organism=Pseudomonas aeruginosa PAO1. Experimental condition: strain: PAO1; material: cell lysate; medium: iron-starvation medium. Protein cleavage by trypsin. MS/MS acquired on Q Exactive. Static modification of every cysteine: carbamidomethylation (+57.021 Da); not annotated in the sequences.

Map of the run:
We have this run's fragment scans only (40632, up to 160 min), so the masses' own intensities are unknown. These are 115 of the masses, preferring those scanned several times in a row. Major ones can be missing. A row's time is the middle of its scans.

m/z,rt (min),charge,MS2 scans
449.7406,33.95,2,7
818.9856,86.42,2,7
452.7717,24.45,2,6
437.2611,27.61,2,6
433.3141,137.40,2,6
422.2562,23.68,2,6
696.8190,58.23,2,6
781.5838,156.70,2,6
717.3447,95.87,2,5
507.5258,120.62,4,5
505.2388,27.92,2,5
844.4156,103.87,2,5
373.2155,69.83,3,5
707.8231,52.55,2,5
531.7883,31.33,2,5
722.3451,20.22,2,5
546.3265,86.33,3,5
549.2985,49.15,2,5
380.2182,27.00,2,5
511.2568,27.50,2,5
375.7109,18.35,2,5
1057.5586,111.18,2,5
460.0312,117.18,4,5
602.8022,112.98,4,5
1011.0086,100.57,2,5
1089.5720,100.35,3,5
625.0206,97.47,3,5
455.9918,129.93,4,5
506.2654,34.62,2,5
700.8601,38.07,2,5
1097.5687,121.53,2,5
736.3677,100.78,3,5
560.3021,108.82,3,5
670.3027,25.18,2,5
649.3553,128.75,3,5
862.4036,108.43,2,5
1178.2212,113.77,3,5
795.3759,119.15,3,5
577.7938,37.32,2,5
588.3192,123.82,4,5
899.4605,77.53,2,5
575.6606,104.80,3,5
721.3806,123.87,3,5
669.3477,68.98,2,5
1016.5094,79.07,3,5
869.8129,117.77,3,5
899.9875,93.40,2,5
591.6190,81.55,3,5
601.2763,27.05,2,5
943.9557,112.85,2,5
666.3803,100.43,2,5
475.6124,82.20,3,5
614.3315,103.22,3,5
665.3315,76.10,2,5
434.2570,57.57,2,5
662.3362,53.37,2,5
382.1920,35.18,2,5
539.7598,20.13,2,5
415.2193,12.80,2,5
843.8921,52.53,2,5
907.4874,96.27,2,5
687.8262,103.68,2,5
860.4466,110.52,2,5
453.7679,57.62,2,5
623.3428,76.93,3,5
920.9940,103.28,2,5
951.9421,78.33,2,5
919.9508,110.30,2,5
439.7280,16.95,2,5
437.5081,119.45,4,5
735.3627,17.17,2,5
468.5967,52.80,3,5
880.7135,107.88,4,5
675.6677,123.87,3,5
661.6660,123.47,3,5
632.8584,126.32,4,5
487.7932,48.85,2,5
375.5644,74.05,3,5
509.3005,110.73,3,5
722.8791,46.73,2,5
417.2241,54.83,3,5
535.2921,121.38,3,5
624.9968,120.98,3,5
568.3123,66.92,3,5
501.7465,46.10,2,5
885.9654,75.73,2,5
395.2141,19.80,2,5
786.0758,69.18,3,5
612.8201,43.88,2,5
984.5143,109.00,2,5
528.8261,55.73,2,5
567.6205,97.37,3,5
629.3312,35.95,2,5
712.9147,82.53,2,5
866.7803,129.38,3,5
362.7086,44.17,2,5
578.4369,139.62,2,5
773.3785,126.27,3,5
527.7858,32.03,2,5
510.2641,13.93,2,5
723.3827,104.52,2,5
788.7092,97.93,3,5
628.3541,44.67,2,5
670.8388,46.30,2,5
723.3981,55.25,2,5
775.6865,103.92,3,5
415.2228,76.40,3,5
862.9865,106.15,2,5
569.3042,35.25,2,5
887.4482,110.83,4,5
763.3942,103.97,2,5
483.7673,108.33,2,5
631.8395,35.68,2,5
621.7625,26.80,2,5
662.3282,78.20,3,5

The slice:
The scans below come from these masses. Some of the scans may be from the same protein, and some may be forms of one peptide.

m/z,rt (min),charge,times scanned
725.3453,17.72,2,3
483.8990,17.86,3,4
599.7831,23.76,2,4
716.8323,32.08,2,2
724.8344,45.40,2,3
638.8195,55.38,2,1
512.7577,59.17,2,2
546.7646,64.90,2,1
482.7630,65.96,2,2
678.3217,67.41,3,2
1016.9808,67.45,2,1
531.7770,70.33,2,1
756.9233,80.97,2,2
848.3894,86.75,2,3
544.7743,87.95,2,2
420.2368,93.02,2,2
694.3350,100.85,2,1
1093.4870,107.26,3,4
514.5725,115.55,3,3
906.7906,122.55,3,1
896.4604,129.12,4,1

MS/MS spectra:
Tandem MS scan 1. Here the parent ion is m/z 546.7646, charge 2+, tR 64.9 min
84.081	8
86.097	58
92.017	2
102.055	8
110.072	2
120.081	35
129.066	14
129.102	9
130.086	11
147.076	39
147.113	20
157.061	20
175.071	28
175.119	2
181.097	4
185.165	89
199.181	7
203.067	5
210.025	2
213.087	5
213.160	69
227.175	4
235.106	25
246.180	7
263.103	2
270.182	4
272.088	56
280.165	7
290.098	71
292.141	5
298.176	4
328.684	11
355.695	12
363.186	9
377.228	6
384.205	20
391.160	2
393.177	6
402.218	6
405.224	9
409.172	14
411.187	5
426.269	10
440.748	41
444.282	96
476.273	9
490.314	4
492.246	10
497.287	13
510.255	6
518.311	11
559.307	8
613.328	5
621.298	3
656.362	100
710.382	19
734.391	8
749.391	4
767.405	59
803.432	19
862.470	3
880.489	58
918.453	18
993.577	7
Interpretation: SSDFPDPTVK
Probability correct: 99%
Protein: Heme/hemoglobin uptake outer membrane receptor PhuR (phuR, Q9HV88)
Fragment ions:
84.081	8	Imm-K-NH3
86.097	58	unassigned
92.017	2	unassigned
102.055	8	unassigned
110.072	2	unassigned
120.081	35	Imm-F
129.066	14	unassigned
129.102	9	y1-H2O
130.086	11	y1-NH3
147.076	39	a2
147.113	20	y1
157.061	20	b2-H2O
175.071	28	b2
175.119	2	unassigned
181.097	4	unassigned
185.165	89	unassigned
199.181	7	unassigned
203.067	5	internal SD
210.025	2	unassigned
213.087	5	internal PD
213.160	69	unassigned
227.175	4	unassigned
235.106	25	internal DF-CO
246.180	7	y2
263.103	2	internal DF
270.182	4	unassigned
272.088	56	b3-H2O
280.165	7	internal PTV-H2O
290.098	71	b3
292.141	5	unassigned
298.176	4	internal PTV
328.684	11	y6++
355.695	12	unassigned
363.186	9	unassigned
377.228	6	unassigned
384.205	20	unassigned
391.160	2	unassigned
393.177	6	unassigned
402.218	6	y7++
405.224	9	unassigned
409.172	14	unassigned
411.187	5	internal PDPT
426.269	10	y4-H2O
440.748	41	unassigned
444.282	96	y4
476.273	9	unassigned
490.314	4	unassigned
492.246	10	unassigned
497.287	13	unassigned
510.255	6	internal PDPTV
518.311	11	unassigned
559.307	8	y5
613.328	5	unassigned
621.298	3	unassigned
656.362	100	y6
710.382	19	unassigned
734.391	8	unassigned
749.391	4	unassigned
767.405	59	unassigned
803.432	19	y7
862.470	3	unassigned
880.489	58	unassigned
918.453	18	y8
993.577	7	unassigned
Another precursor seems to contribute: VLLGPHISEK [z=2] - 213.160 is b2 | 363.186 is y3 | 476.273 is y4 | 613.328 is y5 | 710.382 is y6 | 767.405 is y7 | 880.489 is y8 | 993.577 is y9

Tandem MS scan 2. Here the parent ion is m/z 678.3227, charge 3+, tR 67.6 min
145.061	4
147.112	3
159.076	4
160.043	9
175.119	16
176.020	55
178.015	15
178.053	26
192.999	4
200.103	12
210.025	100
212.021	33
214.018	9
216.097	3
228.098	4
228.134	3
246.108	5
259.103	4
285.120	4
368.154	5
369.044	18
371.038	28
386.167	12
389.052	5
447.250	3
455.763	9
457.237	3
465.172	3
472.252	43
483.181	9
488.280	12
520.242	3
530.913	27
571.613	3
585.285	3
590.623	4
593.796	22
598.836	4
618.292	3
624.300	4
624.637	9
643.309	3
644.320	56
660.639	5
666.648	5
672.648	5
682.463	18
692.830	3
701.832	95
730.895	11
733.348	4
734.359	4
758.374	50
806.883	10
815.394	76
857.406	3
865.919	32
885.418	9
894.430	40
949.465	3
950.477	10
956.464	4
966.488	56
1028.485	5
Interpretation: SGTGTNLDTGADSPRDALER
Probability correct: 99%
Protein: Heme/hemoglobin uptake outer membrane receptor PhuR (phuR, Q9HV88)
Fragment ions:
145.061	4	b2
147.112	3	unassigned
159.076	4	internal GT
160.043	9	unassigned
175.119	16	y1
176.020	55	unassigned
178.015	15	unassigned
178.053	26	unassigned
192.999	4	unassigned
200.103	12	unassigned
210.025	100	unassigned
212.021	33	unassigned
214.018	9	unassigned
216.097	3	internal TN
228.098	4	b3-H2O
228.134	3	internal NL
246.108	5	b3
259.103	4	unassigned
285.120	4	b4-H2O
368.154	5	unassigned
369.044	18	unassigned
371.038	28	unassigned
386.167	12	b5-H2O
389.052	5	unassigned
447.250	3	unassigned
455.763	9	unassigned
457.237	3	unassigned
465.172	3	unassigned
472.252	43	y8++
483.181	9	unassigned
488.280	12	y4
520.242	3	unassigned
530.913	27	unassigned
571.613	3	unassigned
585.285	3	y11-NH3++
590.623	4	unassigned
593.796	22	y11++
598.836	4	unassigned
618.292	3	unassigned
624.300	4	unassigned
624.637	9	unassigned
643.309	3	unassigned
644.320	56	y12++
660.639	5	unassigned
666.648	5	unassigned
672.648	5	prec-NH3+++
682.463	18	unassigned
692.830	3	y13-H2O++
701.832	95	y13++
730.895	11	unassigned
733.348	4	unassigned
734.359	4	unassigned
758.374	50	y14++
806.883	10	y15-NH3++
815.394	76	y15++
857.406	3	y16-NH3++
865.919	32	y16++
885.418	9	y17-H2O++
894.430	40	y17++
949.465	3	unassigned
950.477	10	unassigned
956.464	4	unassigned
966.488	56	unassigned
1028.485	5	unassigned

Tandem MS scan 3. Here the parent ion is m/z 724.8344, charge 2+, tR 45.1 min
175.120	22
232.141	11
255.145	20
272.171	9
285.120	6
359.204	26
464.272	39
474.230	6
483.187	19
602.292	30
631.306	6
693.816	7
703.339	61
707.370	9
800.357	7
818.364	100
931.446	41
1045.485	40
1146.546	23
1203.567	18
Interpretation: SGTGTNLDTGADSPR
Probability correct: 99%
Protein: Heme/hemoglobin uptake outer membrane receptor PhuR (phuR, Q9HV88)
Fragment ions:
175.120	22	y1
232.141	11	unassigned
255.145	20	y2-NH3
272.171	9	y2
285.120	6	b4-H2O
359.204	26	y3
464.272	39	unassigned
474.230	6	y4
483.187	19	unassigned
602.292	30	y6
631.306	6	b7
693.816	7	unassigned
703.339	61	y7
707.370	9	unassigned
800.357	7	y8-H2O
818.364	100	y8
931.446	41	y9
1045.485	40	y10
1146.546	23	y11
1203.567	18	y12

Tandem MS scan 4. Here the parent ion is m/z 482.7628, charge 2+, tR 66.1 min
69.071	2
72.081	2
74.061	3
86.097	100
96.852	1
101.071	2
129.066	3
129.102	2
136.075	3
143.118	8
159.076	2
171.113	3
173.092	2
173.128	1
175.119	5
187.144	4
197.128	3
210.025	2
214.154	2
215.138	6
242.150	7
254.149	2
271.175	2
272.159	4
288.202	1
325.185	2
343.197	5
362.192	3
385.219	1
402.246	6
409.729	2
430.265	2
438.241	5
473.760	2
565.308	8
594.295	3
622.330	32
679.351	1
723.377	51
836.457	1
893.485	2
Interpretation: AGITGYNIR
Probability correct: 99%
Protein: Heme/hemoglobin uptake outer membrane receptor PhuR (phuR, Q9HV88)
Fragment ions:
69.071	2	unassigned
72.081	2	unassigned
74.061	3	Imm-T
86.097	100	Imm-L/I
96.852	1	unassigned
101.071	2	a2
129.066	3	b2
129.102	2	unassigned
136.075	3	Imm-Y
143.118	8	internal GI-CO
159.076	2	internal TG
171.113	3	internal GI
173.092	2	unassigned
173.128	1	unassigned
175.119	5	y1
187.144	4	internal IT-CO
197.128	3	internal IT-H2O
210.025	2	unassigned
214.154	2	a3
215.138	6	internal IT
242.150	7	b3
254.149	2	internal GIT-H2O
271.175	2	y2-NH3
272.159	4	internal GIT
288.202	1	y2
325.185	2	b4-H2O
343.197	5	b4
362.192	3	y6++
385.219	1	y3-NH3
402.246	6	y3
409.729	2	y7-H2O++
430.265	2	unassigned
438.241	5	y8-H2O++
473.760	2	prec-H2O++
565.308	8	y4
594.295	3	unassigned
622.330	32	y5
679.351	1	unassigned
723.377	51	y6
836.457	1	y7
893.485	2	y8

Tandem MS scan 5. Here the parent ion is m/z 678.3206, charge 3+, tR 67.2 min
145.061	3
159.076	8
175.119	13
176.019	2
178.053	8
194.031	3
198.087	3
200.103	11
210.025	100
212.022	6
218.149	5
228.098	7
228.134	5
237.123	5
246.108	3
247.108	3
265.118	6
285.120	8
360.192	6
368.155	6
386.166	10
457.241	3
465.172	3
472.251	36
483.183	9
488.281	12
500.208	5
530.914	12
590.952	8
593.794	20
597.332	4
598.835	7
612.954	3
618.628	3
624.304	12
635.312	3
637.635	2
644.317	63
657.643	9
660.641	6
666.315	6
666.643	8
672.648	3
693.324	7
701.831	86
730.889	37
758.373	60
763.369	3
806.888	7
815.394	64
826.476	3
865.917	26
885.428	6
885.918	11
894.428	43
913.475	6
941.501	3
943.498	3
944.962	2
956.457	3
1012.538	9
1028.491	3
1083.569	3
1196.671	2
Same precursor as scan 2 and at about the same time. The peaks in common include that scan's y8++, y11++, y12++, y13++, y14++, y15++, y16++ and y17++.
Interpretation: SGTGTNLDTGADSPRDALER
Probability correct: 99%
Protein: Heme/hemoglobin uptake outer membrane receptor PhuR (phuR, Q9HV88)
Fragment ions:
145.061	3	b2
159.076	8	internal GT
175.119	13	y1
176.019	2	unassigned
178.053	8	unassigned
194.031	3	unassigned
198.087	3	unassigned
200.103	11	unassigned
210.025	100	unassigned
212.022	6	unassigned
218.149	5	unassigned
228.098	7	b3-H2O
228.134	5	internal NL
237.123	5	unassigned
246.108	3	b3
247.108	3	unassigned
265.118	6	unassigned
285.120	8	b4-H2O
360.192	6	unassigned
368.155	6	unassigned
386.166	10	b5-H2O
457.241	3	unassigned
465.172	3	unassigned
472.251	36	y8++
483.183	9	unassigned
488.281	12	y4
500.208	5	b6-H2O
530.914	12	unassigned
590.952	8	unassigned
593.794	20	y11++
597.332	4	unassigned
598.835	7	unassigned
612.954	3	unassigned
618.628	3	unassigned
624.304	12	unassigned
635.312	3	y12-H2O++
637.635	2	unassigned
644.317	63	y12++
657.643	9	unassigned
660.641	6	unassigned
666.315	6	unassigned
666.643	8	unassigned
672.648	3	prec-NH3+++
693.324	7	unassigned
701.831	86	y13++
730.889	37	unassigned
758.373	60	y14++
763.369	3	unassigned
806.888	7	y15-NH3++
815.394	64	y15++
826.476	3	unassigned
865.917	26	y16++
885.428	6	y17-H2O++
885.918	11	y17-NH3++
894.428	43	y17++
913.475	6	unassigned
941.501	3	unassigned
943.498	3	y8
944.962	2	unassigned
956.457	3	unassigned
1012.538	9	unassigned
1028.491	3	unassigned
1083.569	3	unassigned
1196.671	2	unassigned

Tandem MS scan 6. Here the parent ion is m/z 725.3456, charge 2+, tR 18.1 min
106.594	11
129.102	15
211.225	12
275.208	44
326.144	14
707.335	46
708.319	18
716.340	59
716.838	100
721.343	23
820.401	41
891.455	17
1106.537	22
Interpretation: QSQNTAVDESDKK
Probability correct: 90%
Protein: Heme/hemoglobin uptake outer membrane receptor PhuR (phuR, Q9HV88)
Fragment ions:
106.594	11	unassigned
129.102	15	y1-H2O
211.225	12	unassigned
275.208	44	y2
326.144	14	b3-H2O
707.335	46	unassigned
708.319	18	unassigned
716.340	59	prec-H2O++
716.838	100	prec-NH3++
721.343	23	y6
820.401	41	y7
891.455	17	y8
1106.537	22	y10

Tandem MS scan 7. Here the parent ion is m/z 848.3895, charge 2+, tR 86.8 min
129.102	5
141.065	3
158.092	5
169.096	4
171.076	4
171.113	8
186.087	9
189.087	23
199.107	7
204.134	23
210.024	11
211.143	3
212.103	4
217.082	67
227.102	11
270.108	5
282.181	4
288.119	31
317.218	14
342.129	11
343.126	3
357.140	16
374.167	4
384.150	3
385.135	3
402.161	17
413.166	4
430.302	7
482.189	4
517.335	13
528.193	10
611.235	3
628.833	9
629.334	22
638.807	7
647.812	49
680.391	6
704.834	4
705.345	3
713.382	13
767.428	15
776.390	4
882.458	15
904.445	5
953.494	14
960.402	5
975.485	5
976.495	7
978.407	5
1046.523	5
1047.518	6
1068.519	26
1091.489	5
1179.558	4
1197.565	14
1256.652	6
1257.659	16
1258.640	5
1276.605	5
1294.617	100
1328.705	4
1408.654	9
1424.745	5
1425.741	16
Interpretation: SEANPEDADSYSLLGK
Probability correct: 99%
Protein: Heme/hemoglobin uptake outer membrane receptor PhuR (phuR, Q9HV88)
Fragment ions:
129.102	5	y1-H2O
141.065	3	unassigned
158.092	5	internal AN-CO
169.096	4	unassigned
171.076	4	unassigned
171.113	8	unassigned
186.087	9	internal AN
189.087	23	a2
199.107	7	internal PE-CO
204.134	23	y2
210.024	11	unassigned
211.143	3	unassigned
212.103	4	internal NP
217.082	67	b2
227.102	11	internal PE
270.108	5	b3-H2O
282.181	4	unassigned
288.119	31	b3
317.218	14	y3
342.129	11	internal PED
343.126	3	unassigned
357.140	16	unassigned
374.167	4	a4
384.150	3	b4-H2O
385.135	3	b4-NH3
402.161	17	b4
413.166	4	internal PEDA
430.302	7	y4
482.189	4	b5-NH3
517.335	13	y5
528.193	10	internal PEDAD
611.235	3	b6-NH3
628.833	9	unassigned
629.334	22	unassigned
638.807	7	y12-H2O++
647.812	49	y12++
680.391	6	y6
704.834	4	y13++
705.345	3	unassigned
713.382	13	unassigned
767.428	15	y7
776.390	4	unassigned
882.458	15	y8
904.445	5	unassigned
953.494	14	y9
960.402	5	unassigned
975.485	5	unassigned
976.495	7	unassigned
978.407	5	unassigned
1046.523	5	unassigned
1047.518	6	unassigned
1068.519	26	y10
1091.489	5	unassigned
1179.558	4	y11-H2O
1197.565	14	y11
1256.652	6	unassigned
1257.659	16	unassigned
1258.640	5	unassigned
1276.605	5	y12-H2O
1294.617	100	y12
1328.705	4	unassigned
1408.654	9	y13
1424.745	5	unassigned
1425.741	16	unassigned
Another precursor seems to contribute: VAVPAPLAAQAETATQR [z=2] - 171.113 is b2 | 776.390 is y7 | 904.445 is y8 | 975.485 is y9 | 1046.523 is y10 | 1256.652 is y12 | 1424.745 is y14

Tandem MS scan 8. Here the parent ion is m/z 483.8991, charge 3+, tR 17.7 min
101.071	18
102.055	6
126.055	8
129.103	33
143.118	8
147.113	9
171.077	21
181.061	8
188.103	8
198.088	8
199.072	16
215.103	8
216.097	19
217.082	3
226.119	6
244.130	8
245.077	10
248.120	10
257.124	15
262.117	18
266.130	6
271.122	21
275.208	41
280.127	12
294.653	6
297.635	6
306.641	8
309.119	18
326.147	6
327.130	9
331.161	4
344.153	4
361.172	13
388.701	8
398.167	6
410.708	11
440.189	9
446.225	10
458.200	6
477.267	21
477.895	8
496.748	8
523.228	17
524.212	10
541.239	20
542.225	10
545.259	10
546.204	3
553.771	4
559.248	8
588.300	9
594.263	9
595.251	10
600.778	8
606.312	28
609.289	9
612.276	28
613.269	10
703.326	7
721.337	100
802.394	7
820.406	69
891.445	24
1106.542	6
Same neutral mass as scan 6, in a different charge state and at about the same time. The peaks in common include that scan's y2, y6, y7, y8 and y10.
Interpretation: QSQNTAVDESDKK
Probability correct: 99%
Protein: Heme/hemoglobin uptake outer membrane receptor PhuR (phuR, Q9HV88)
Fragment ions:
101.071	18	a1
102.055	6	Imm-E
126.055	8	unassigned
129.103	33	y1-H2O
143.118	8	unassigned
147.113	9	y1
171.077	21	unassigned
181.061	8	unassigned
188.103	8	a2
198.088	8	b2-H2O
199.072	16	b2-NH3
215.103	8	internal VD
216.097	19	b2
217.082	3	internal ES
226.119	6	unassigned
244.130	8	internal DK
245.077	10	internal DE
248.120	10	unassigned
257.124	15	unassigned
262.117	18	unassigned
266.130	6	unassigned
271.122	21	unassigned
275.208	41	y2
280.127	12	unassigned
294.653	6	y5-H2O++
297.635	6	unassigned
306.641	8	unassigned
309.119	18	unassigned
326.147	6	b3-H2O
327.130	9	b3-NH3
331.161	4	internal SDK
344.153	4	b3
361.172	13	y6++
388.701	8	unassigned
398.167	6	unassigned
410.708	11	y7++
440.189	9	b4-H2O
446.225	10	y8++
458.200	6	b4
477.267	21	y4
477.895	8	prec-H2O+++
496.748	8	y9++
523.228	17	unassigned
524.212	10	unassigned
541.239	20	b5-H2O
542.225	10	b5-NH3
545.259	10	y10-NH3++
546.204	3	unassigned
553.771	4	y10++
559.248	8	b5
588.300	9	y5-H2O
594.263	9	unassigned
595.251	10	unassigned
600.778	8	unassigned
606.312	28	y5
609.289	9	y11-NH3++
612.276	28	b6-H2O
613.269	10	unassigned
703.326	7	y6-H2O
721.337	100	y6
802.394	7	y7-H2O
820.406	69	y7
891.445	24	y8
1106.542	6	y10

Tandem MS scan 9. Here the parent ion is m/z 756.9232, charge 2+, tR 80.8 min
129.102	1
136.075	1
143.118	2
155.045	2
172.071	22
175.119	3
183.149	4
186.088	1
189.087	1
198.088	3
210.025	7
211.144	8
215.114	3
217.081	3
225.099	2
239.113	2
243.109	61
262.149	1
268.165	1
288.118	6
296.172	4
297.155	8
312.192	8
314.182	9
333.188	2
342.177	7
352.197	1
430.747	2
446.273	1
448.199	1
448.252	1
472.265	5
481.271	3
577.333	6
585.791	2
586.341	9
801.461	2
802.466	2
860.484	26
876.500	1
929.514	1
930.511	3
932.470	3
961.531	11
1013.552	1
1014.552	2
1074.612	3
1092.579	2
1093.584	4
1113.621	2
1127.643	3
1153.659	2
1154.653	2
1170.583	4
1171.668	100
Interpretation: GNAVPLTPTTITATR
Probability correct: 99%
Protein: Heme/hemoglobin uptake outer membrane receptor PhuR (phuR, Q9HV88)
Fragment ions:
129.102	1	unassigned
136.075	1	unassigned
143.118	2	unassigned
155.045	2	b2-NH3
172.071	22	b2
175.119	3	y1
183.149	4	internal PL-CO
186.088	1	internal NA
189.087	1	unassigned
198.088	3	unassigned
210.025	7	unassigned
211.144	8	internal PL
215.114	3	a3
217.081	3	unassigned
225.099	2	b3-H2O
239.113	2	unassigned
243.109	61	b3
262.149	1	unassigned
268.165	1	internal AVP
288.118	6	unassigned
296.172	4	unassigned
297.155	8	unassigned
312.192	8	internal PLT
314.182	9	a4
333.188	2	unassigned
342.177	7	b4
352.197	1	unassigned
430.747	2	y8++
446.273	1	unassigned
448.199	1	unassigned
448.252	1	y4
472.265	5	y9-H2O++
481.271	3	y9++
577.333	6	y11-H2O++
585.791	2	unassigned
586.341	9	y11++
801.461	2	unassigned
802.466	2	unassigned
860.484	26	y8
876.500	1	unassigned
929.514	1	unassigned
930.511	3	unassigned
932.470	3	unassigned
961.531	11	y9
1013.552	1	unassigned
1014.552	2	unassigned
1074.612	3	y10
1092.579	2	unassigned
1093.584	4	unassigned
1113.621	2	unassigned
1127.643	3	unassigned
1153.659	2	y11-H2O
1154.653	2	y11-H2O isotope
1170.583	4	unassigned
1171.668	100	y11

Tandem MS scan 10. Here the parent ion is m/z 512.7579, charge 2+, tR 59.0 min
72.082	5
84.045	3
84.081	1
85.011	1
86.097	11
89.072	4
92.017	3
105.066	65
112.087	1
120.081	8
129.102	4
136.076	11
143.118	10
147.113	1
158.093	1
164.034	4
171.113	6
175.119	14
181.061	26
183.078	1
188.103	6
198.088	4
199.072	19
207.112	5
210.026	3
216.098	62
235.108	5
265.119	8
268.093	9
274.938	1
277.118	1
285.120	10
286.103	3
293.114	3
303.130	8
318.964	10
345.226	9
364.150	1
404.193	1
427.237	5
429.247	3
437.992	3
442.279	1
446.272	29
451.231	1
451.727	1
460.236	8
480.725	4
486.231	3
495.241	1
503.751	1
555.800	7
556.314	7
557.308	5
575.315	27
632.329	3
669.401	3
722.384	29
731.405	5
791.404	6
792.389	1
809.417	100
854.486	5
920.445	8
Interpretation: SQSFETGLR
Probability correct: 99%
Protein: Heme/hemoglobin uptake outer membrane receptor PhuR (phuR, Q9HV88)
Fragment ions:
72.082	5	unassigned
84.045	3	Imm-E-H2O
84.081	1	unassigned
85.011	1	unassigned
86.097	11	Imm-L/I
89.072	4	unassigned
92.017	3	unassigned
105.066	65	unassigned
112.087	1	Imm-R-NH3
120.081	8	Imm-F
129.102	4	unassigned
136.076	11	unassigned
143.118	10	internal GL-CO
147.113	1	unassigned
158.093	1	y1-NH3
164.034	4	unassigned
171.113	6	internal GL
175.119	14	y1
181.061	26	unassigned
183.078	1	unassigned
188.103	6	a2
198.088	4	b2-H2O
199.072	19	b2-NH3
207.112	5	internal SF-CO
210.026	3	unassigned
216.098	62	b2
235.108	5	internal SF
265.119	8	unassigned
268.093	9	unassigned
274.938	1	unassigned
277.118	1	internal FE
285.120	10	b3-H2O
286.103	3	b3-NH3
293.114	3	unassigned
303.130	8	b3
318.964	10	unassigned
345.226	9	y3
364.150	1	internal SFE
404.193	1	unassigned
427.237	5	unassigned
429.247	3	y4-NH3
437.992	3	unassigned
442.279	1	unassigned
446.272	29	y4
451.231	1	unassigned
451.727	1	unassigned
460.236	8	y8-H2O++
480.725	4	unassigned
486.231	3	unassigned
495.241	1	unassigned
503.751	1	prec-H2O++
555.800	7	unassigned
556.314	7	unassigned
557.308	5	y5-H2O
575.315	27	y5
632.329	3	unassigned
669.401	3	unassigned
722.384	29	y6
731.405	5	unassigned
791.404	6	y7-H2O
792.389	1	y7-NH3
809.417	100	y7
854.486	5	unassigned
920.445	8	y8-NH3

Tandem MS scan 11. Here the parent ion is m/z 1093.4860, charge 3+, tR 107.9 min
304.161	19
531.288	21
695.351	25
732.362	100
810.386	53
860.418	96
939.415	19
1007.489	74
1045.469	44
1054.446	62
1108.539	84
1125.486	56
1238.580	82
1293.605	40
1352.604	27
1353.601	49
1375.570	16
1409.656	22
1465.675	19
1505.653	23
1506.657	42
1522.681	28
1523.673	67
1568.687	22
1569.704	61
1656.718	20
Interpretation: YRDFIDEDALNTDSTGGN[Deamidated]GQTFQSNNIER
Probability correct: 90%
Protein: Heme/hemoglobin uptake outer membrane receptor PhuR (phuR, Q9HV88)
Fragment ions:
304.161	19	y2
531.288	21	y4
695.351	25	b5
732.362	100	y6
810.386	53	b6
860.418	96	y7
939.415	19	b7
1007.489	74	y8
1045.469	44	unassigned
1054.446	62	b8
1108.539	84	y9
1125.486	56	b9
1238.580	82	b10
1293.605	40	y11
1352.604	27	b11
1353.601	49	unassigned
1375.570	16	unassigned
1409.656	22	unassigned
1465.675	19	y13
1505.653	23	y14-NH3
1506.657	42	unassigned
1522.681	28	y14
1523.673	67	unassigned
1568.687	22	b13
1569.704	61	unassigned
1656.718	20	unassigned

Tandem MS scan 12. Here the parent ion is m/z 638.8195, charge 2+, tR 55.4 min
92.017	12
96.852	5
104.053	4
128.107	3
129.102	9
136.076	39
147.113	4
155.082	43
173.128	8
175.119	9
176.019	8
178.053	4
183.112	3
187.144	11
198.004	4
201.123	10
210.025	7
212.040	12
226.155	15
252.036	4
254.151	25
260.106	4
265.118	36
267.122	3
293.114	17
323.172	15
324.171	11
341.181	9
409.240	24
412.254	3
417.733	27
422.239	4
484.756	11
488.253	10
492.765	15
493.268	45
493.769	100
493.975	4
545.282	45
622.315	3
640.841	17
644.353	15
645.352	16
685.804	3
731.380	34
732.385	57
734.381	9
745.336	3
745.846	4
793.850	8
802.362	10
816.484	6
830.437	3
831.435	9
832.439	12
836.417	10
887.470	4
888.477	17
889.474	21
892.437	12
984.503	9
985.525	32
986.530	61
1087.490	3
Interpretation: YEPGVSVGGAGQR
Probability correct: 99%
Protein: Heme/hemoglobin uptake outer membrane receptor PhuR (phuR, Q9HV88)
Fragment ions:
92.017	12	unassigned
96.852	5	unassigned
104.053	4	unassigned
128.107	3	unassigned
129.102	9	unassigned
136.076	39	Imm-Y
147.113	4	unassigned
155.082	43	unassigned
173.128	8	unassigned
175.119	9	y1
176.019	8	unassigned
178.053	4	unassigned
183.112	3	unassigned
187.144	11	unassigned
198.004	4	unassigned
201.123	10	unassigned
210.025	7	unassigned
212.040	12	unassigned
226.155	15	unassigned
252.036	4	unassigned
254.151	25	internal PGV
260.106	4	unassigned
265.118	36	a2
267.122	3	unassigned
293.114	17	b2
323.172	15	unassigned
324.171	11	unassigned
341.181	9	internal PGVS
409.240	24	unassigned
412.254	3	unassigned
417.733	27	unassigned
422.239	4	unassigned
484.756	11	unassigned
488.253	10	y5
492.765	15	y11++
493.268	45	unassigned
493.769	100	unassigned
493.975	4	unassigned
545.282	45	y6
622.315	3	unassigned
640.841	17	unassigned
644.353	15	y7
645.352	16	unassigned
685.804	3	unassigned
731.380	34	y8
732.385	57	unassigned
734.381	9	unassigned
745.336	3	unassigned
745.846	4	unassigned
793.850	8	unassigned
802.362	10	unassigned
816.484	6	unassigned
830.437	3	y9
831.435	9	unassigned
832.439	12	unassigned
836.417	10	unassigned
887.470	4	y10
888.477	17	unassigned
889.474	21	unassigned
892.437	12	unassigned
984.503	9	y11
985.525	32	unassigned
986.530	61	unassigned
1087.490	3	unassigned

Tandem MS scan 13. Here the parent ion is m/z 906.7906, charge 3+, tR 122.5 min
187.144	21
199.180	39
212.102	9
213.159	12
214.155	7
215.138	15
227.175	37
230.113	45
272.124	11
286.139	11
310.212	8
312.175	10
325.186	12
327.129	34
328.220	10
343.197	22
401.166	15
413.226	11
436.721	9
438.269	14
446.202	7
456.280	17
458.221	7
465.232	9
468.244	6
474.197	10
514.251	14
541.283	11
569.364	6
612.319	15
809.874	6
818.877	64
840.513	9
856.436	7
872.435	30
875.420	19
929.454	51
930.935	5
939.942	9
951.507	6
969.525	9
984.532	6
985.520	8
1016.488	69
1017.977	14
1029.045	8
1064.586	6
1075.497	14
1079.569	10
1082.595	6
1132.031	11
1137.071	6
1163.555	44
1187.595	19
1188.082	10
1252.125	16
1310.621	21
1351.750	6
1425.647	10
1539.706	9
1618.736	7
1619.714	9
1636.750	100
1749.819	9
Interpretation: ILTQIDGVELPNDFFSGPYAQTHR
Probability correct: 99%
Protein: Heme/hemoglobin uptake outer membrane receptor PhuR (phuR, Q9HV88)
Fragment ions:
187.144	21	internal LT-CO
199.180	39	a2
212.102	9	internal PN
213.159	12	unassigned
214.155	7	unassigned
215.138	15	internal LT
227.175	37	b2
230.113	45	internal TQ
272.124	11	internal DGV
286.139	11	internal IDG
310.212	8	b3-H2O
312.175	10	y2
325.186	12	internal LPN
327.129	34	internal PND
328.220	10	b3
343.197	22	internal LTQ
401.166	15	internal DGVE
413.226	11	y3
436.721	9	y7++
438.269	14	b4-H2O
446.202	7	unassigned
456.280	17	b4
458.221	7	internal TQID
465.232	9	y8++
468.244	6	unassigned
474.197	10	internal PNDF
514.251	14	unassigned
541.283	11	y4
569.364	6	b5
612.319	15	y5
809.874	6	y14-H2O++
818.877	64	y14++
840.513	9	unassigned
856.436	7	unassigned
872.435	30	y7
875.420	19	y15++
929.454	51	y8
930.935	5	y16-H2O++
939.942	9	y16++
951.507	6	b9-H2O
969.525	9	b9
984.532	6	unassigned
985.520	8	unassigned
1016.488	69	y9
1017.977	14	y18++
1029.045	8	unassigned
1064.586	6	b10-H2O
1075.497	14	y19++
1079.569	10	unassigned
1082.595	6	b10
1132.031	11	y20++
1137.071	6	unassigned
1163.555	44	y10
1187.595	19	unassigned
1188.082	10	unassigned
1252.125	16	unassigned
1310.621	21	y11
1351.750	6	unassigned
1425.647	10	y12
1539.706	9	y13
1618.736	7	y14-H2O
1619.714	9	y14-NH3
1636.750	100	y14
1749.819	9	y15

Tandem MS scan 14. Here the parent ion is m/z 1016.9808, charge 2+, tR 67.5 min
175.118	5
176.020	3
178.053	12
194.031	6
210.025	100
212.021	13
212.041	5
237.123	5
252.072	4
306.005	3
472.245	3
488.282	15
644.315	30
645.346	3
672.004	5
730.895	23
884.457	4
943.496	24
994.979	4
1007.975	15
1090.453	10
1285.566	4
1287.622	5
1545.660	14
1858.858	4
Same neutral mass as scan 2, at another charge and at about the same time. Shared peaks include scan 2's y1, y4 and y12++.
Interpretation: SGTGTNLDTGADSPRDALER
Probability correct: 60%
Protein: Heme/hemoglobin uptake outer membrane receptor PhuR (phuR, Q9HV88), if the peptide is right
Fragment ions:
175.118	5	y1
176.020	3	unassigned
178.053	12	unassigned
194.031	6	unassigned
210.025	100	unassigned
212.021	13	unassigned
212.041	5	unassigned
237.123	5	unassigned
252.072	4	unassigned
306.005	3	unassigned
472.245	3	unassigned
488.282	15	y4
644.315	30	y12++
645.346	3	unassigned
672.004	5	unassigned
730.895	23	unassigned
884.457	4	unassigned
943.496	24	y8
994.979	4	unassigned
1007.975	15	prec-H2O++
1090.453	10	b12
1285.566	4	unassigned
1287.622	5	y12
1545.660	14	b16
1858.858	4	b19

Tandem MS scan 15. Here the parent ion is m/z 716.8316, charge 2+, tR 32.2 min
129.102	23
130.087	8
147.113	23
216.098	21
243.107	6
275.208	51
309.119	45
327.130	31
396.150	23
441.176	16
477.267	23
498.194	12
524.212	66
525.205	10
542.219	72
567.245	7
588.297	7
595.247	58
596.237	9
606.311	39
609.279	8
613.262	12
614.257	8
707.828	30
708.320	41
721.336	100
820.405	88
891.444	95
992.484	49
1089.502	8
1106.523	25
Against scan 8, the neutral mass is about 17.03 Da lighter. The peaks in common include scan 8's y1, y2, y4, y5, y6, y7, y8 and y10. Shifted by that mass: scan 8's b3 to 327.130, b4 to 441.176, b5 to 542.219.
Interpretation: [Gln->pyro-Glu]-QSQNTAVDESDKK
Probability correct: 99%
Protein: Heme/hemoglobin uptake outer membrane receptor PhuR (phuR, Q9HV88)
Fragment ions:
129.102	23	y1-H2O
130.087	8	y1-NH3
147.113	23	y1
216.098	21	internal SQ
243.107	6	internal QN
275.208	51	y2
309.119	45	b3-H2O
327.130	31	b3
396.150	23	unassigned
441.176	16	b4
477.267	23	y4
498.194	12	unassigned
524.212	66	b5-H2O
525.205	10	unassigned
542.219	72	b5
567.245	7	unassigned
588.297	7	y5-H2O
595.247	58	b6-H2O
596.237	9	b6-NH3
606.311	39	y5
609.279	8	unassigned
613.262	12	b6
614.257	8	unassigned
707.828	30	prec-H2O++
708.320	41	prec-NH3++
721.336	100	y6
820.405	88	y7
891.444	95	y8
992.484	49	y9
1089.502	8	y10-NH3
1106.523	25	y10

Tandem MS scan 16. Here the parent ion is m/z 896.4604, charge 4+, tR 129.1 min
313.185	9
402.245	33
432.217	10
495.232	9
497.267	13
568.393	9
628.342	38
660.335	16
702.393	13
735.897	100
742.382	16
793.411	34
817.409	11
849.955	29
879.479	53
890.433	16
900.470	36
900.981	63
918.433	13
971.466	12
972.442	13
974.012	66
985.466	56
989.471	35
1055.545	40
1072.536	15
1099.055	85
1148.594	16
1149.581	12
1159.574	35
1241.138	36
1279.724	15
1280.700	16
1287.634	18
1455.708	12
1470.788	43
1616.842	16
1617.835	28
Interpretation: GPASALYGSNAIGGAVSYFTLDPSDIIKDGKDVGAR
Probability correct: 70%
Alternatives: GPASALYGSNAIGGAVSYFTLDPSDILKDGKDVGAR, 15%
Leucine and isoleucine cannot be told apart here.
Protein: Heme/hemoglobin uptake outer membrane receptor PhuR (phuR, Q9HV88)
Fragment ions for the leading candidate:
313.185	9	unassigned
402.245	33	y4
432.217	10	unassigned
495.232	9	unassigned
497.267	13	b6
568.393	9	unassigned
628.342	38	y6-NH3
660.335	16	b7
702.393	13	y7
735.897	100	y14++
742.382	16	unassigned
793.411	34	y15++
817.409	11	y8
849.955	29	y16++
879.479	53	unassigned
890.433	16	a10
900.470	36	y17++
900.981	63	unassigned
918.433	13	b10
971.466	12	b11-H2O
972.442	13	b11-NH3
974.012	66	y18++
985.466	56	unassigned
989.471	35	b11
1055.545	40	y19++
1072.536	15	unassigned
1099.055	85	y20++
1148.594	16	y21++
1149.581	12	unassigned
1159.574	35	b13
1241.138	36	y24++
1279.724	15	unassigned
1280.700	16	unassigned
1287.634	18	b15
1455.708	12	b17-H2O
1470.788	43	y14
1616.842	16	unassigned
1617.835	28	unassigned

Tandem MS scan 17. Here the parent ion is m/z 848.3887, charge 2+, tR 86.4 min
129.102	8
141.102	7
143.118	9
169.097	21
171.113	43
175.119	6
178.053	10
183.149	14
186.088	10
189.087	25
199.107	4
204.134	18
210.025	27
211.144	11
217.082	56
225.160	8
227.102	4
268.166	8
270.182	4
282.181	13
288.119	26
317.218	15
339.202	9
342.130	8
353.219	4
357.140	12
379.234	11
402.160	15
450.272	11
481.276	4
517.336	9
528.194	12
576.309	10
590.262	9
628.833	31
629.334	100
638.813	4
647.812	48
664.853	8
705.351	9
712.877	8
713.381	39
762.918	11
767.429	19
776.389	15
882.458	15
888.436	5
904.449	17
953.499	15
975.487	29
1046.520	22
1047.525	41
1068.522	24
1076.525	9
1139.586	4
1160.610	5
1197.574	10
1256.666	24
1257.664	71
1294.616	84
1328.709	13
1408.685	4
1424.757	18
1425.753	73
Same precursor as scan 7 and at about the same time. Shared peaks include that scan's y5, y7, y8, y9, y10, y11, y12 and y12++.
Interpretation: SEANPEDADSYSLLGK
Probability correct: 99%
Protein: Heme/hemoglobin uptake outer membrane receptor PhuR (phuR, Q9HV88)
Fragment ions:
129.102	8	y1-H2O
141.102	7	unassigned
143.118	9	unassigned
169.097	21	unassigned
171.113	43	unassigned
175.119	6	unassigned
178.053	10	unassigned
183.149	14	unassigned
186.088	10	unassigned
189.087	25	a2
199.107	4	unassigned
204.134	18	y2
210.025	27	unassigned
211.144	11	unassigned
217.082	56	b2
225.160	8	unassigned
227.102	4	unassigned
268.166	8	unassigned
270.182	4	unassigned
282.181	13	unassigned
288.119	26	b3
317.218	15	y3
339.202	9	unassigned
342.130	8	internal PED
353.219	4	unassigned
357.140	12	unassigned
379.234	11	unassigned
402.160	15	b4
450.272	11	unassigned
481.276	4	unassigned
517.336	9	y5
528.194	12	internal PEDAD
576.309	10	unassigned
590.262	9	unassigned
628.833	31	unassigned
629.334	100	unassigned
638.813	4	y12-H2O++
647.812	48	y12++
664.853	8	unassigned
705.351	9	unassigned
712.877	8	unassigned
713.381	39	unassigned
762.918	11	unassigned
767.429	19	y7
776.389	15	unassigned
882.458	15	y8
888.436	5	unassigned
904.449	17	unassigned
953.499	15	y9
975.487	29	unassigned
1046.520	22	unassigned
1047.525	41	unassigned
1068.522	24	y10
1076.525	9	unassigned
1139.586	4	unassigned
1160.610	5	unassigned
1197.574	10	y11
1256.666	24	unassigned
1257.664	71	unassigned
1294.616	84	y12
1328.709	13	unassigned
1408.685	4	unassigned
1424.757	18	unassigned
1425.753	73	unassigned
Another precursor seems to contribute: VAVPAPLAAQAETATQR [z=2] - 171.113 is b2 | 175.119 is y1 | 270.182 is b3 | 576.309 is y5 | 705.351 is y6 | 776.389 is y7 | 904.449 is y8 | 975.487 is y9 | 1046.520 is y10 | 1256.666 is y12 | 1424.757 is y14

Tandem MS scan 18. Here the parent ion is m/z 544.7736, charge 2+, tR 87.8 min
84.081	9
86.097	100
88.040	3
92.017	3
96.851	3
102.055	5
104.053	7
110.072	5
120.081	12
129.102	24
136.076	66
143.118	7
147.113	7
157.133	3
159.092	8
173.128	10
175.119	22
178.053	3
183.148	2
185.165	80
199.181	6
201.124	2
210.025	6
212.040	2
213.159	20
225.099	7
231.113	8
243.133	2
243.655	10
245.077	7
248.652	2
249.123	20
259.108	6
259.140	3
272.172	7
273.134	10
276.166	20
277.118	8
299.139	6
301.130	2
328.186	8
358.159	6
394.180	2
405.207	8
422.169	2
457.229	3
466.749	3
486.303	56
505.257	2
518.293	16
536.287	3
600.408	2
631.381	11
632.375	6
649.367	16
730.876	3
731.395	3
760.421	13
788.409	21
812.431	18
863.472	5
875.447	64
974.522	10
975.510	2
Interpretation: EFYYPITR
Probability correct: 99%
Protein: Heme/hemoglobin uptake outer membrane receptor PhuR (phuR, Q9HV88)
Fragment ions:
84.081	9	unassigned
86.097	100	Imm-L/I
88.040	3	unassigned
92.017	3	unassigned
96.851	3	unassigned
102.055	5	a1
104.053	7	unassigned
110.072	5	unassigned
120.081	12	Imm-F
129.102	24	unassigned
136.076	66	Imm-Y
143.118	7	unassigned
147.113	7	unassigned
157.133	3	unassigned
159.092	8	unassigned
173.128	10	unassigned
175.119	22	y1
178.053	3	unassigned
183.148	2	unassigned
185.165	80	unassigned
199.181	6	unassigned
201.124	2	unassigned
210.025	6	unassigned
212.040	2	unassigned
213.159	20	unassigned
225.099	7	unassigned
231.113	8	unassigned
243.133	2	unassigned
243.655	10	y4++
245.077	7	unassigned
248.652	2	unassigned
249.123	20	a2
259.108	6	b2-H2O
259.140	3	y2-NH3
272.172	7	unassigned
273.134	10	unassigned
276.166	20	y2
277.118	8	b2
299.139	6	unassigned
301.130	2	unassigned
328.186	8	unassigned
358.159	6	unassigned
394.180	2	unassigned
405.207	8	unassigned
422.169	2	b3-H2O
457.229	3	unassigned
466.749	3	unassigned
486.303	56	y4
505.257	2	unassigned
518.293	16	unassigned
536.287	3	unassigned
600.408	2	unassigned
631.381	11	unassigned
632.375	6	unassigned
649.367	16	y5
730.876	3	unassigned
731.395	3	unassigned
760.421	13	unassigned
788.409	21	unassigned
812.431	18	y6
863.472	5	unassigned
875.447	64	unassigned
974.522	10	unassigned
975.510	2	unassigned

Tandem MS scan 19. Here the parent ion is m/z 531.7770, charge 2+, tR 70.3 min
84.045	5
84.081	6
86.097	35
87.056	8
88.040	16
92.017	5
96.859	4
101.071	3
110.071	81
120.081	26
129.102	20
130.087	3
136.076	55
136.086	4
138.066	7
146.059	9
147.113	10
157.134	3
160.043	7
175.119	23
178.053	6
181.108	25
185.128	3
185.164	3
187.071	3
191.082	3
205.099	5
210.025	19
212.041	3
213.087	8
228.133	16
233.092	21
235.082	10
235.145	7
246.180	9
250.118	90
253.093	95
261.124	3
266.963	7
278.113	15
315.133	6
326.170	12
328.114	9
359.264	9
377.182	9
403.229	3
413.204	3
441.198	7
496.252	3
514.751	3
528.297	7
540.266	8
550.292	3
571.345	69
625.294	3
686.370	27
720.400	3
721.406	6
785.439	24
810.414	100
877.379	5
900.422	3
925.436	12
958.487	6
Interpretation: NYVDPDIVK
Probability correct: 99%
Protein: Heme/hemoglobin uptake outer membrane receptor PhuR (phuR, Q9HV88)
Fragment ions:
84.045	5	unassigned
84.081	6	Imm-K-NH3
86.097	35	Imm-L/I
87.056	8	a1
88.040	16	Imm-D
92.017	5	unassigned
96.859	4	unassigned
101.071	3	unassigned
110.071	81	unassigned
120.081	26	unassigned
129.102	20	y1-H2O
130.087	3	y1-NH3
136.076	55	Imm-Y
136.086	4	unassigned
138.066	7	unassigned
146.059	9	unassigned
147.113	10	y1
157.134	3	unassigned
160.043	7	unassigned
175.119	23	unassigned
178.053	6	unassigned
181.108	25	unassigned
185.128	3	unassigned
185.164	3	unassigned
187.071	3	unassigned
191.082	3	unassigned
205.099	5	unassigned
210.025	19	unassigned
212.041	3	unassigned
213.087	8	unassigned
228.133	16	unassigned
233.092	21	unassigned
235.082	10	unassigned
235.145	7	unassigned
246.180	9	y2
250.118	90	a2
253.093	95	unassigned
261.124	3	unassigned
266.963	7	unassigned
278.113	15	b2
315.133	6	unassigned
326.170	12	internal PDI
328.114	9	internal DPD
359.264	9	y3
377.182	9	b3
403.229	3	unassigned
413.204	3	unassigned
441.198	7	internal DPDI
496.252	3	unassigned
514.751	3	unassigned
528.297	7	unassigned
540.266	8	unassigned
550.292	3	unassigned
571.345	69	y5
625.294	3	unassigned
686.370	27	y6
720.400	3	unassigned
721.406	6	unassigned
785.439	24	y7
810.414	100	unassigned
877.379	5	unassigned
900.422	3	unassigned
925.436	12	unassigned
958.487	6	unassigned

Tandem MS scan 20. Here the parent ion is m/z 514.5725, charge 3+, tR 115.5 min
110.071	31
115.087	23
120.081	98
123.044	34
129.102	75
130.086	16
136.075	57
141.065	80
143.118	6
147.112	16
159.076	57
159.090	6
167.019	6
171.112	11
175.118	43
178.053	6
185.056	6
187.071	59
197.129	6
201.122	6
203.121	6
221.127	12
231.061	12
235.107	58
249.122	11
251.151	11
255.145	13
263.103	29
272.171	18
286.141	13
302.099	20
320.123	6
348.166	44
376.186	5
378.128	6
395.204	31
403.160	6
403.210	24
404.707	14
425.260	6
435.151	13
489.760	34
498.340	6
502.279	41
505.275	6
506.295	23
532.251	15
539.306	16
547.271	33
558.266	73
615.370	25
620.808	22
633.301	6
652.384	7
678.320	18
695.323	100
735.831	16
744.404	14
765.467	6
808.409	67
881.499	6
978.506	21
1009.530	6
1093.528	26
Interpretation: ADDFDGLLHYGYR
Probability correct: 99%
Protein: Heme/hemoglobin uptake outer membrane receptor PhuR (phuR, Q9HV88)
Fragment ions:
110.071	31	Imm-H
115.087	23	unassigned
120.081	98	Imm-F
123.044	34	unassigned
129.102	75	unassigned
130.086	16	unassigned
136.075	57	Imm-Y
141.065	80	unassigned
143.118	6	internal GL-CO
147.112	16	unassigned
159.076	57	a2
159.090	6	unassigned
167.019	6	unassigned
171.112	11	internal GL
175.118	43	y1
178.053	6	unassigned
185.056	6	unassigned
187.071	59	b2
197.129	6	unassigned
201.122	6	unassigned
203.121	6	unassigned
221.127	12	unassigned
231.061	12	internal DD
235.107	58	internal DF-CO
249.122	11	unassigned
251.151	11	internal LH
255.145	13	unassigned
263.103	29	internal DF
272.171	18	unassigned
286.141	13	internal DGL
302.099	20	b3
320.123	6	internal FDG
348.166	44	y5++
376.186	5	unassigned
378.128	6	internal DDF
395.204	31	y3
403.160	6	unassigned
403.210	24	unassigned
404.707	14	y6++
425.260	6	unassigned
435.151	13	internal DFDG
489.760	34	y8++
498.340	6	unassigned
502.279	41	unassigned
505.275	6	unassigned
506.295	23	unassigned
532.251	15	unassigned
539.306	16	unassigned
547.271	33	y9++
558.266	73	y4
615.370	25	unassigned
620.808	22	y10++
633.301	6	unassigned
652.384	7	unassigned
678.320	18	y11++
695.323	100	y5
735.831	16	y12++
744.404	14	unassigned
765.467	6	unassigned
808.409	67	y6
881.499	6	unassigned
978.506	21	y8
1009.530	6	unassigned
1093.528	26	unassigned

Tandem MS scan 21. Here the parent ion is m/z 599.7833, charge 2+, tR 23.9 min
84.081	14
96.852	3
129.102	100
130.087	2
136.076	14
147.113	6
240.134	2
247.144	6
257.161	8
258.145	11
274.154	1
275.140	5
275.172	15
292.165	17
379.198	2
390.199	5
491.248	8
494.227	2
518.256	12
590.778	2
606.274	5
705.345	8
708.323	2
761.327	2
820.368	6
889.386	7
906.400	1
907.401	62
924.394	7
Interpretation: YKSDVDTDQK
Probability correct: 99%
Protein: Heme/hemoglobin uptake outer membrane receptor PhuR (phuR, Q9HV88)
Fragment ions:
84.081	14	Imm-K-NH3
96.852	3	unassigned
129.102	100	y1-H2O
130.087	2	y1-NH3
136.076	14	Imm-Y
147.113	6	y1
240.134	2	unassigned
247.144	6	unassigned
257.161	8	y2-H2O
258.145	11	y2-NH3
274.154	1	b2-H2O
275.140	5	b2-NH3
275.172	15	y2
292.165	17	b2
379.198	2	b3
390.199	5	y3
491.248	8	y4
494.227	2	b4
518.256	12	y9++
590.778	2	prec-H2O++
606.274	5	y5
705.345	8	y6
708.323	2	b6
761.327	2	unassigned
820.368	6	y7
889.386	7	y8-H2O
906.400	1	unassigned
907.401	62	y8
924.394	7	b8

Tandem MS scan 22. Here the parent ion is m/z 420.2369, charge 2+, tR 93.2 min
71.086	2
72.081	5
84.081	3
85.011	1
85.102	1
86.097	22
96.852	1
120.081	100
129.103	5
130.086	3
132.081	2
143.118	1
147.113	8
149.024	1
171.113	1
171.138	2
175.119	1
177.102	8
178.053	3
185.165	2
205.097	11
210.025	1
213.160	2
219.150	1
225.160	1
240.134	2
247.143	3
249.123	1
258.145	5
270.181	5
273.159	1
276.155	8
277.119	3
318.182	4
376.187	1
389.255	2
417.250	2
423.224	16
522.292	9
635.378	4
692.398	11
Interpretation: FGLVFEK
Probability correct: 99%
Protein: Heme/hemoglobin uptake outer membrane receptor PhuR (phuR, Q9HV88)
Fragment ions:
71.086	2	unassigned
72.081	5	Imm-V
84.081	3	Imm-K-NH3
85.011	1	unassigned
85.102	1	unassigned
86.097	22	Imm-L/I
96.852	1	unassigned
120.081	100	Imm-F
129.103	5	y1-H2O
130.086	3	y1-NH3
132.081	2	unassigned
143.118	1	internal GL-CO
147.113	8	y1
149.024	1	unassigned
171.113	1	internal GL
171.138	2	unassigned
175.119	1	unassigned
177.102	8	a2
178.053	3	unassigned
185.165	2	internal LV-CO
205.097	11	b2
210.025	1	unassigned
213.160	2	internal LV
219.150	1	internal VF-CO
225.160	1	unassigned
240.134	2	unassigned
247.143	3	internal VF
249.123	1	internal FE-CO
258.145	5	y2-H2O
270.181	5	internal GLV
273.159	1	unassigned
276.155	8	y2
277.119	3	internal FE
318.182	4	b3
376.187	1	internal VFE
389.255	2	a4
417.250	2	b4
423.224	16	y3
522.292	9	y4
635.378	4	y5
692.398	11	y6

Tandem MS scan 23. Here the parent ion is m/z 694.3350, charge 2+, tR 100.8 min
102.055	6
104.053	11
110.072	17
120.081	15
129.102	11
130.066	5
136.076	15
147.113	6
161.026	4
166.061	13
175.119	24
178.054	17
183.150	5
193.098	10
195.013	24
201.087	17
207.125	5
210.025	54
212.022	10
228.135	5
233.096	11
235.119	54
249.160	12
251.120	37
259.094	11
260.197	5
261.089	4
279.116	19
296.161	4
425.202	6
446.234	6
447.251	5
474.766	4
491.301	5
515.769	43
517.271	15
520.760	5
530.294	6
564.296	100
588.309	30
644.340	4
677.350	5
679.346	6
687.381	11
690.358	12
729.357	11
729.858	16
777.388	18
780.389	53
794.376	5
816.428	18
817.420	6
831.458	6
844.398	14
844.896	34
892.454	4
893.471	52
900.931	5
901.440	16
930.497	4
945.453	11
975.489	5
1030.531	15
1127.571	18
Interpretation: MEPHITDEFLR
Probability correct: 99%
Protein: Heme/hemoglobin uptake outer membrane receptor PhuR (phuR, Q9HV88)
Fragment ions:
102.055	6	Imm-E
104.053	11	Imm-M
110.072	17	Imm-H
120.081	15	Imm-F
129.102	11	unassigned
130.066	5	unassigned
136.076	15	unassigned
147.113	6	unassigned
161.026	4	unassigned
166.061	13	unassigned
175.119	24	y1
178.054	17	unassigned
183.150	5	unassigned
193.098	10	unassigned
195.013	24	unassigned
201.087	17	unassigned
207.125	5	unassigned
210.025	54	unassigned
212.022	10	unassigned
228.135	5	unassigned
233.096	11	a2
235.119	54	unassigned
249.160	12	unassigned
251.120	37	unassigned
259.094	11	unassigned
260.197	5	unassigned
261.089	4	b2
279.116	19	unassigned
296.161	4	unassigned
425.202	6	unassigned
446.234	6	unassigned
447.251	5	unassigned
474.766	4	unassigned
491.301	5	unassigned
515.769	43	y8++
517.271	15	unassigned
520.760	5	unassigned
530.294	6	unassigned
564.296	100	y9++
588.309	30	unassigned
644.340	4	unassigned
677.350	5	unassigned
679.346	6	y5
687.381	11	unassigned
690.358	12	unassigned
729.357	11	unassigned
729.858	16	unassigned
777.388	18	unassigned
780.389	53	y6
794.376	5	unassigned
816.428	18	unassigned
817.420	6	unassigned
831.458	6	unassigned
844.398	14	unassigned
844.896	34	unassigned
892.454	4	unassigned
893.471	52	y7
900.931	5	unassigned
901.440	16	unassigned
930.497	4	unassigned
945.453	11	unassigned
975.489	5	unassigned
1030.531	15	y8
1127.571	18	unassigned

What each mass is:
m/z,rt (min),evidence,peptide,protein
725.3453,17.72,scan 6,QSQNTAVDESDKK,phuR
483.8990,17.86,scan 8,QSQNTAVDESDKK,phuR
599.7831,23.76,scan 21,YKSDVDTDQK,phuR
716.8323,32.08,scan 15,[Gln->pyro-Glu]-QSQNTAVDESDKK,phuR
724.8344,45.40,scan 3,SGTGTNLDTGADSPR,phuR
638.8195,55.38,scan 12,YEPGVSVGGAGQR,phuR
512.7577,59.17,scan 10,SQSFETGLR,phuR
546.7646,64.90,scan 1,SSDFPDPTVK,phuR
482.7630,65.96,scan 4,AGITGYNIR,phuR
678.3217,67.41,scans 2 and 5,SGTGTNLDTGADSPRDALER,phuR
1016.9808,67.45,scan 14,SGTGTNLDTGADSPRDALER (uncertain),"phuR, if the peptide is right"
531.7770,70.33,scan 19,NYVDPDIVK,phuR
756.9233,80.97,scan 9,GNAVPLTPTTITATR,phuR
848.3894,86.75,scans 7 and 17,SEANPEDADSYSLLGK,phuR
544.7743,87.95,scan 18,EFYYPITR,phuR
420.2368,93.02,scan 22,FGLVFEK,phuR
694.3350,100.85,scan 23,MEPHITDEFLR,phuR
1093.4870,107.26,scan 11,YRDFIDEDALNTDSTGGN[Deamidated]GQTFQSNNIER,phuR
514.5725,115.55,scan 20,ADDFDGLLHYGYR,phuR
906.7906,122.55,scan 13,ILTQIDGVELPNDFFSGPYAQTHR,phuR
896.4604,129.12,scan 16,GPASALYGSNAIGGAVSYFTLDPSDIIKDGKDVGAR (I or L uncertain),phuR

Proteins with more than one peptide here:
- Scans 1, 2, 3, 4, 5, 6, 7, 8, 9, 10, 11, 12, 13, 15, 16, 17, 18, 19, 20, 21, 22 and 23: 18 peptides of Heme/hemoglobin uptake outer membrane receptor PhuR (phuR, Q9HV88). These scans cover residues 26-40, 74-95, 102-134, 141-176, 198-210, 229-244, 255-271, 342-349, 399-428, 456-466, 470-482, 542-550 and 567-595 of its 764 residues. Scan 14 may belong here too.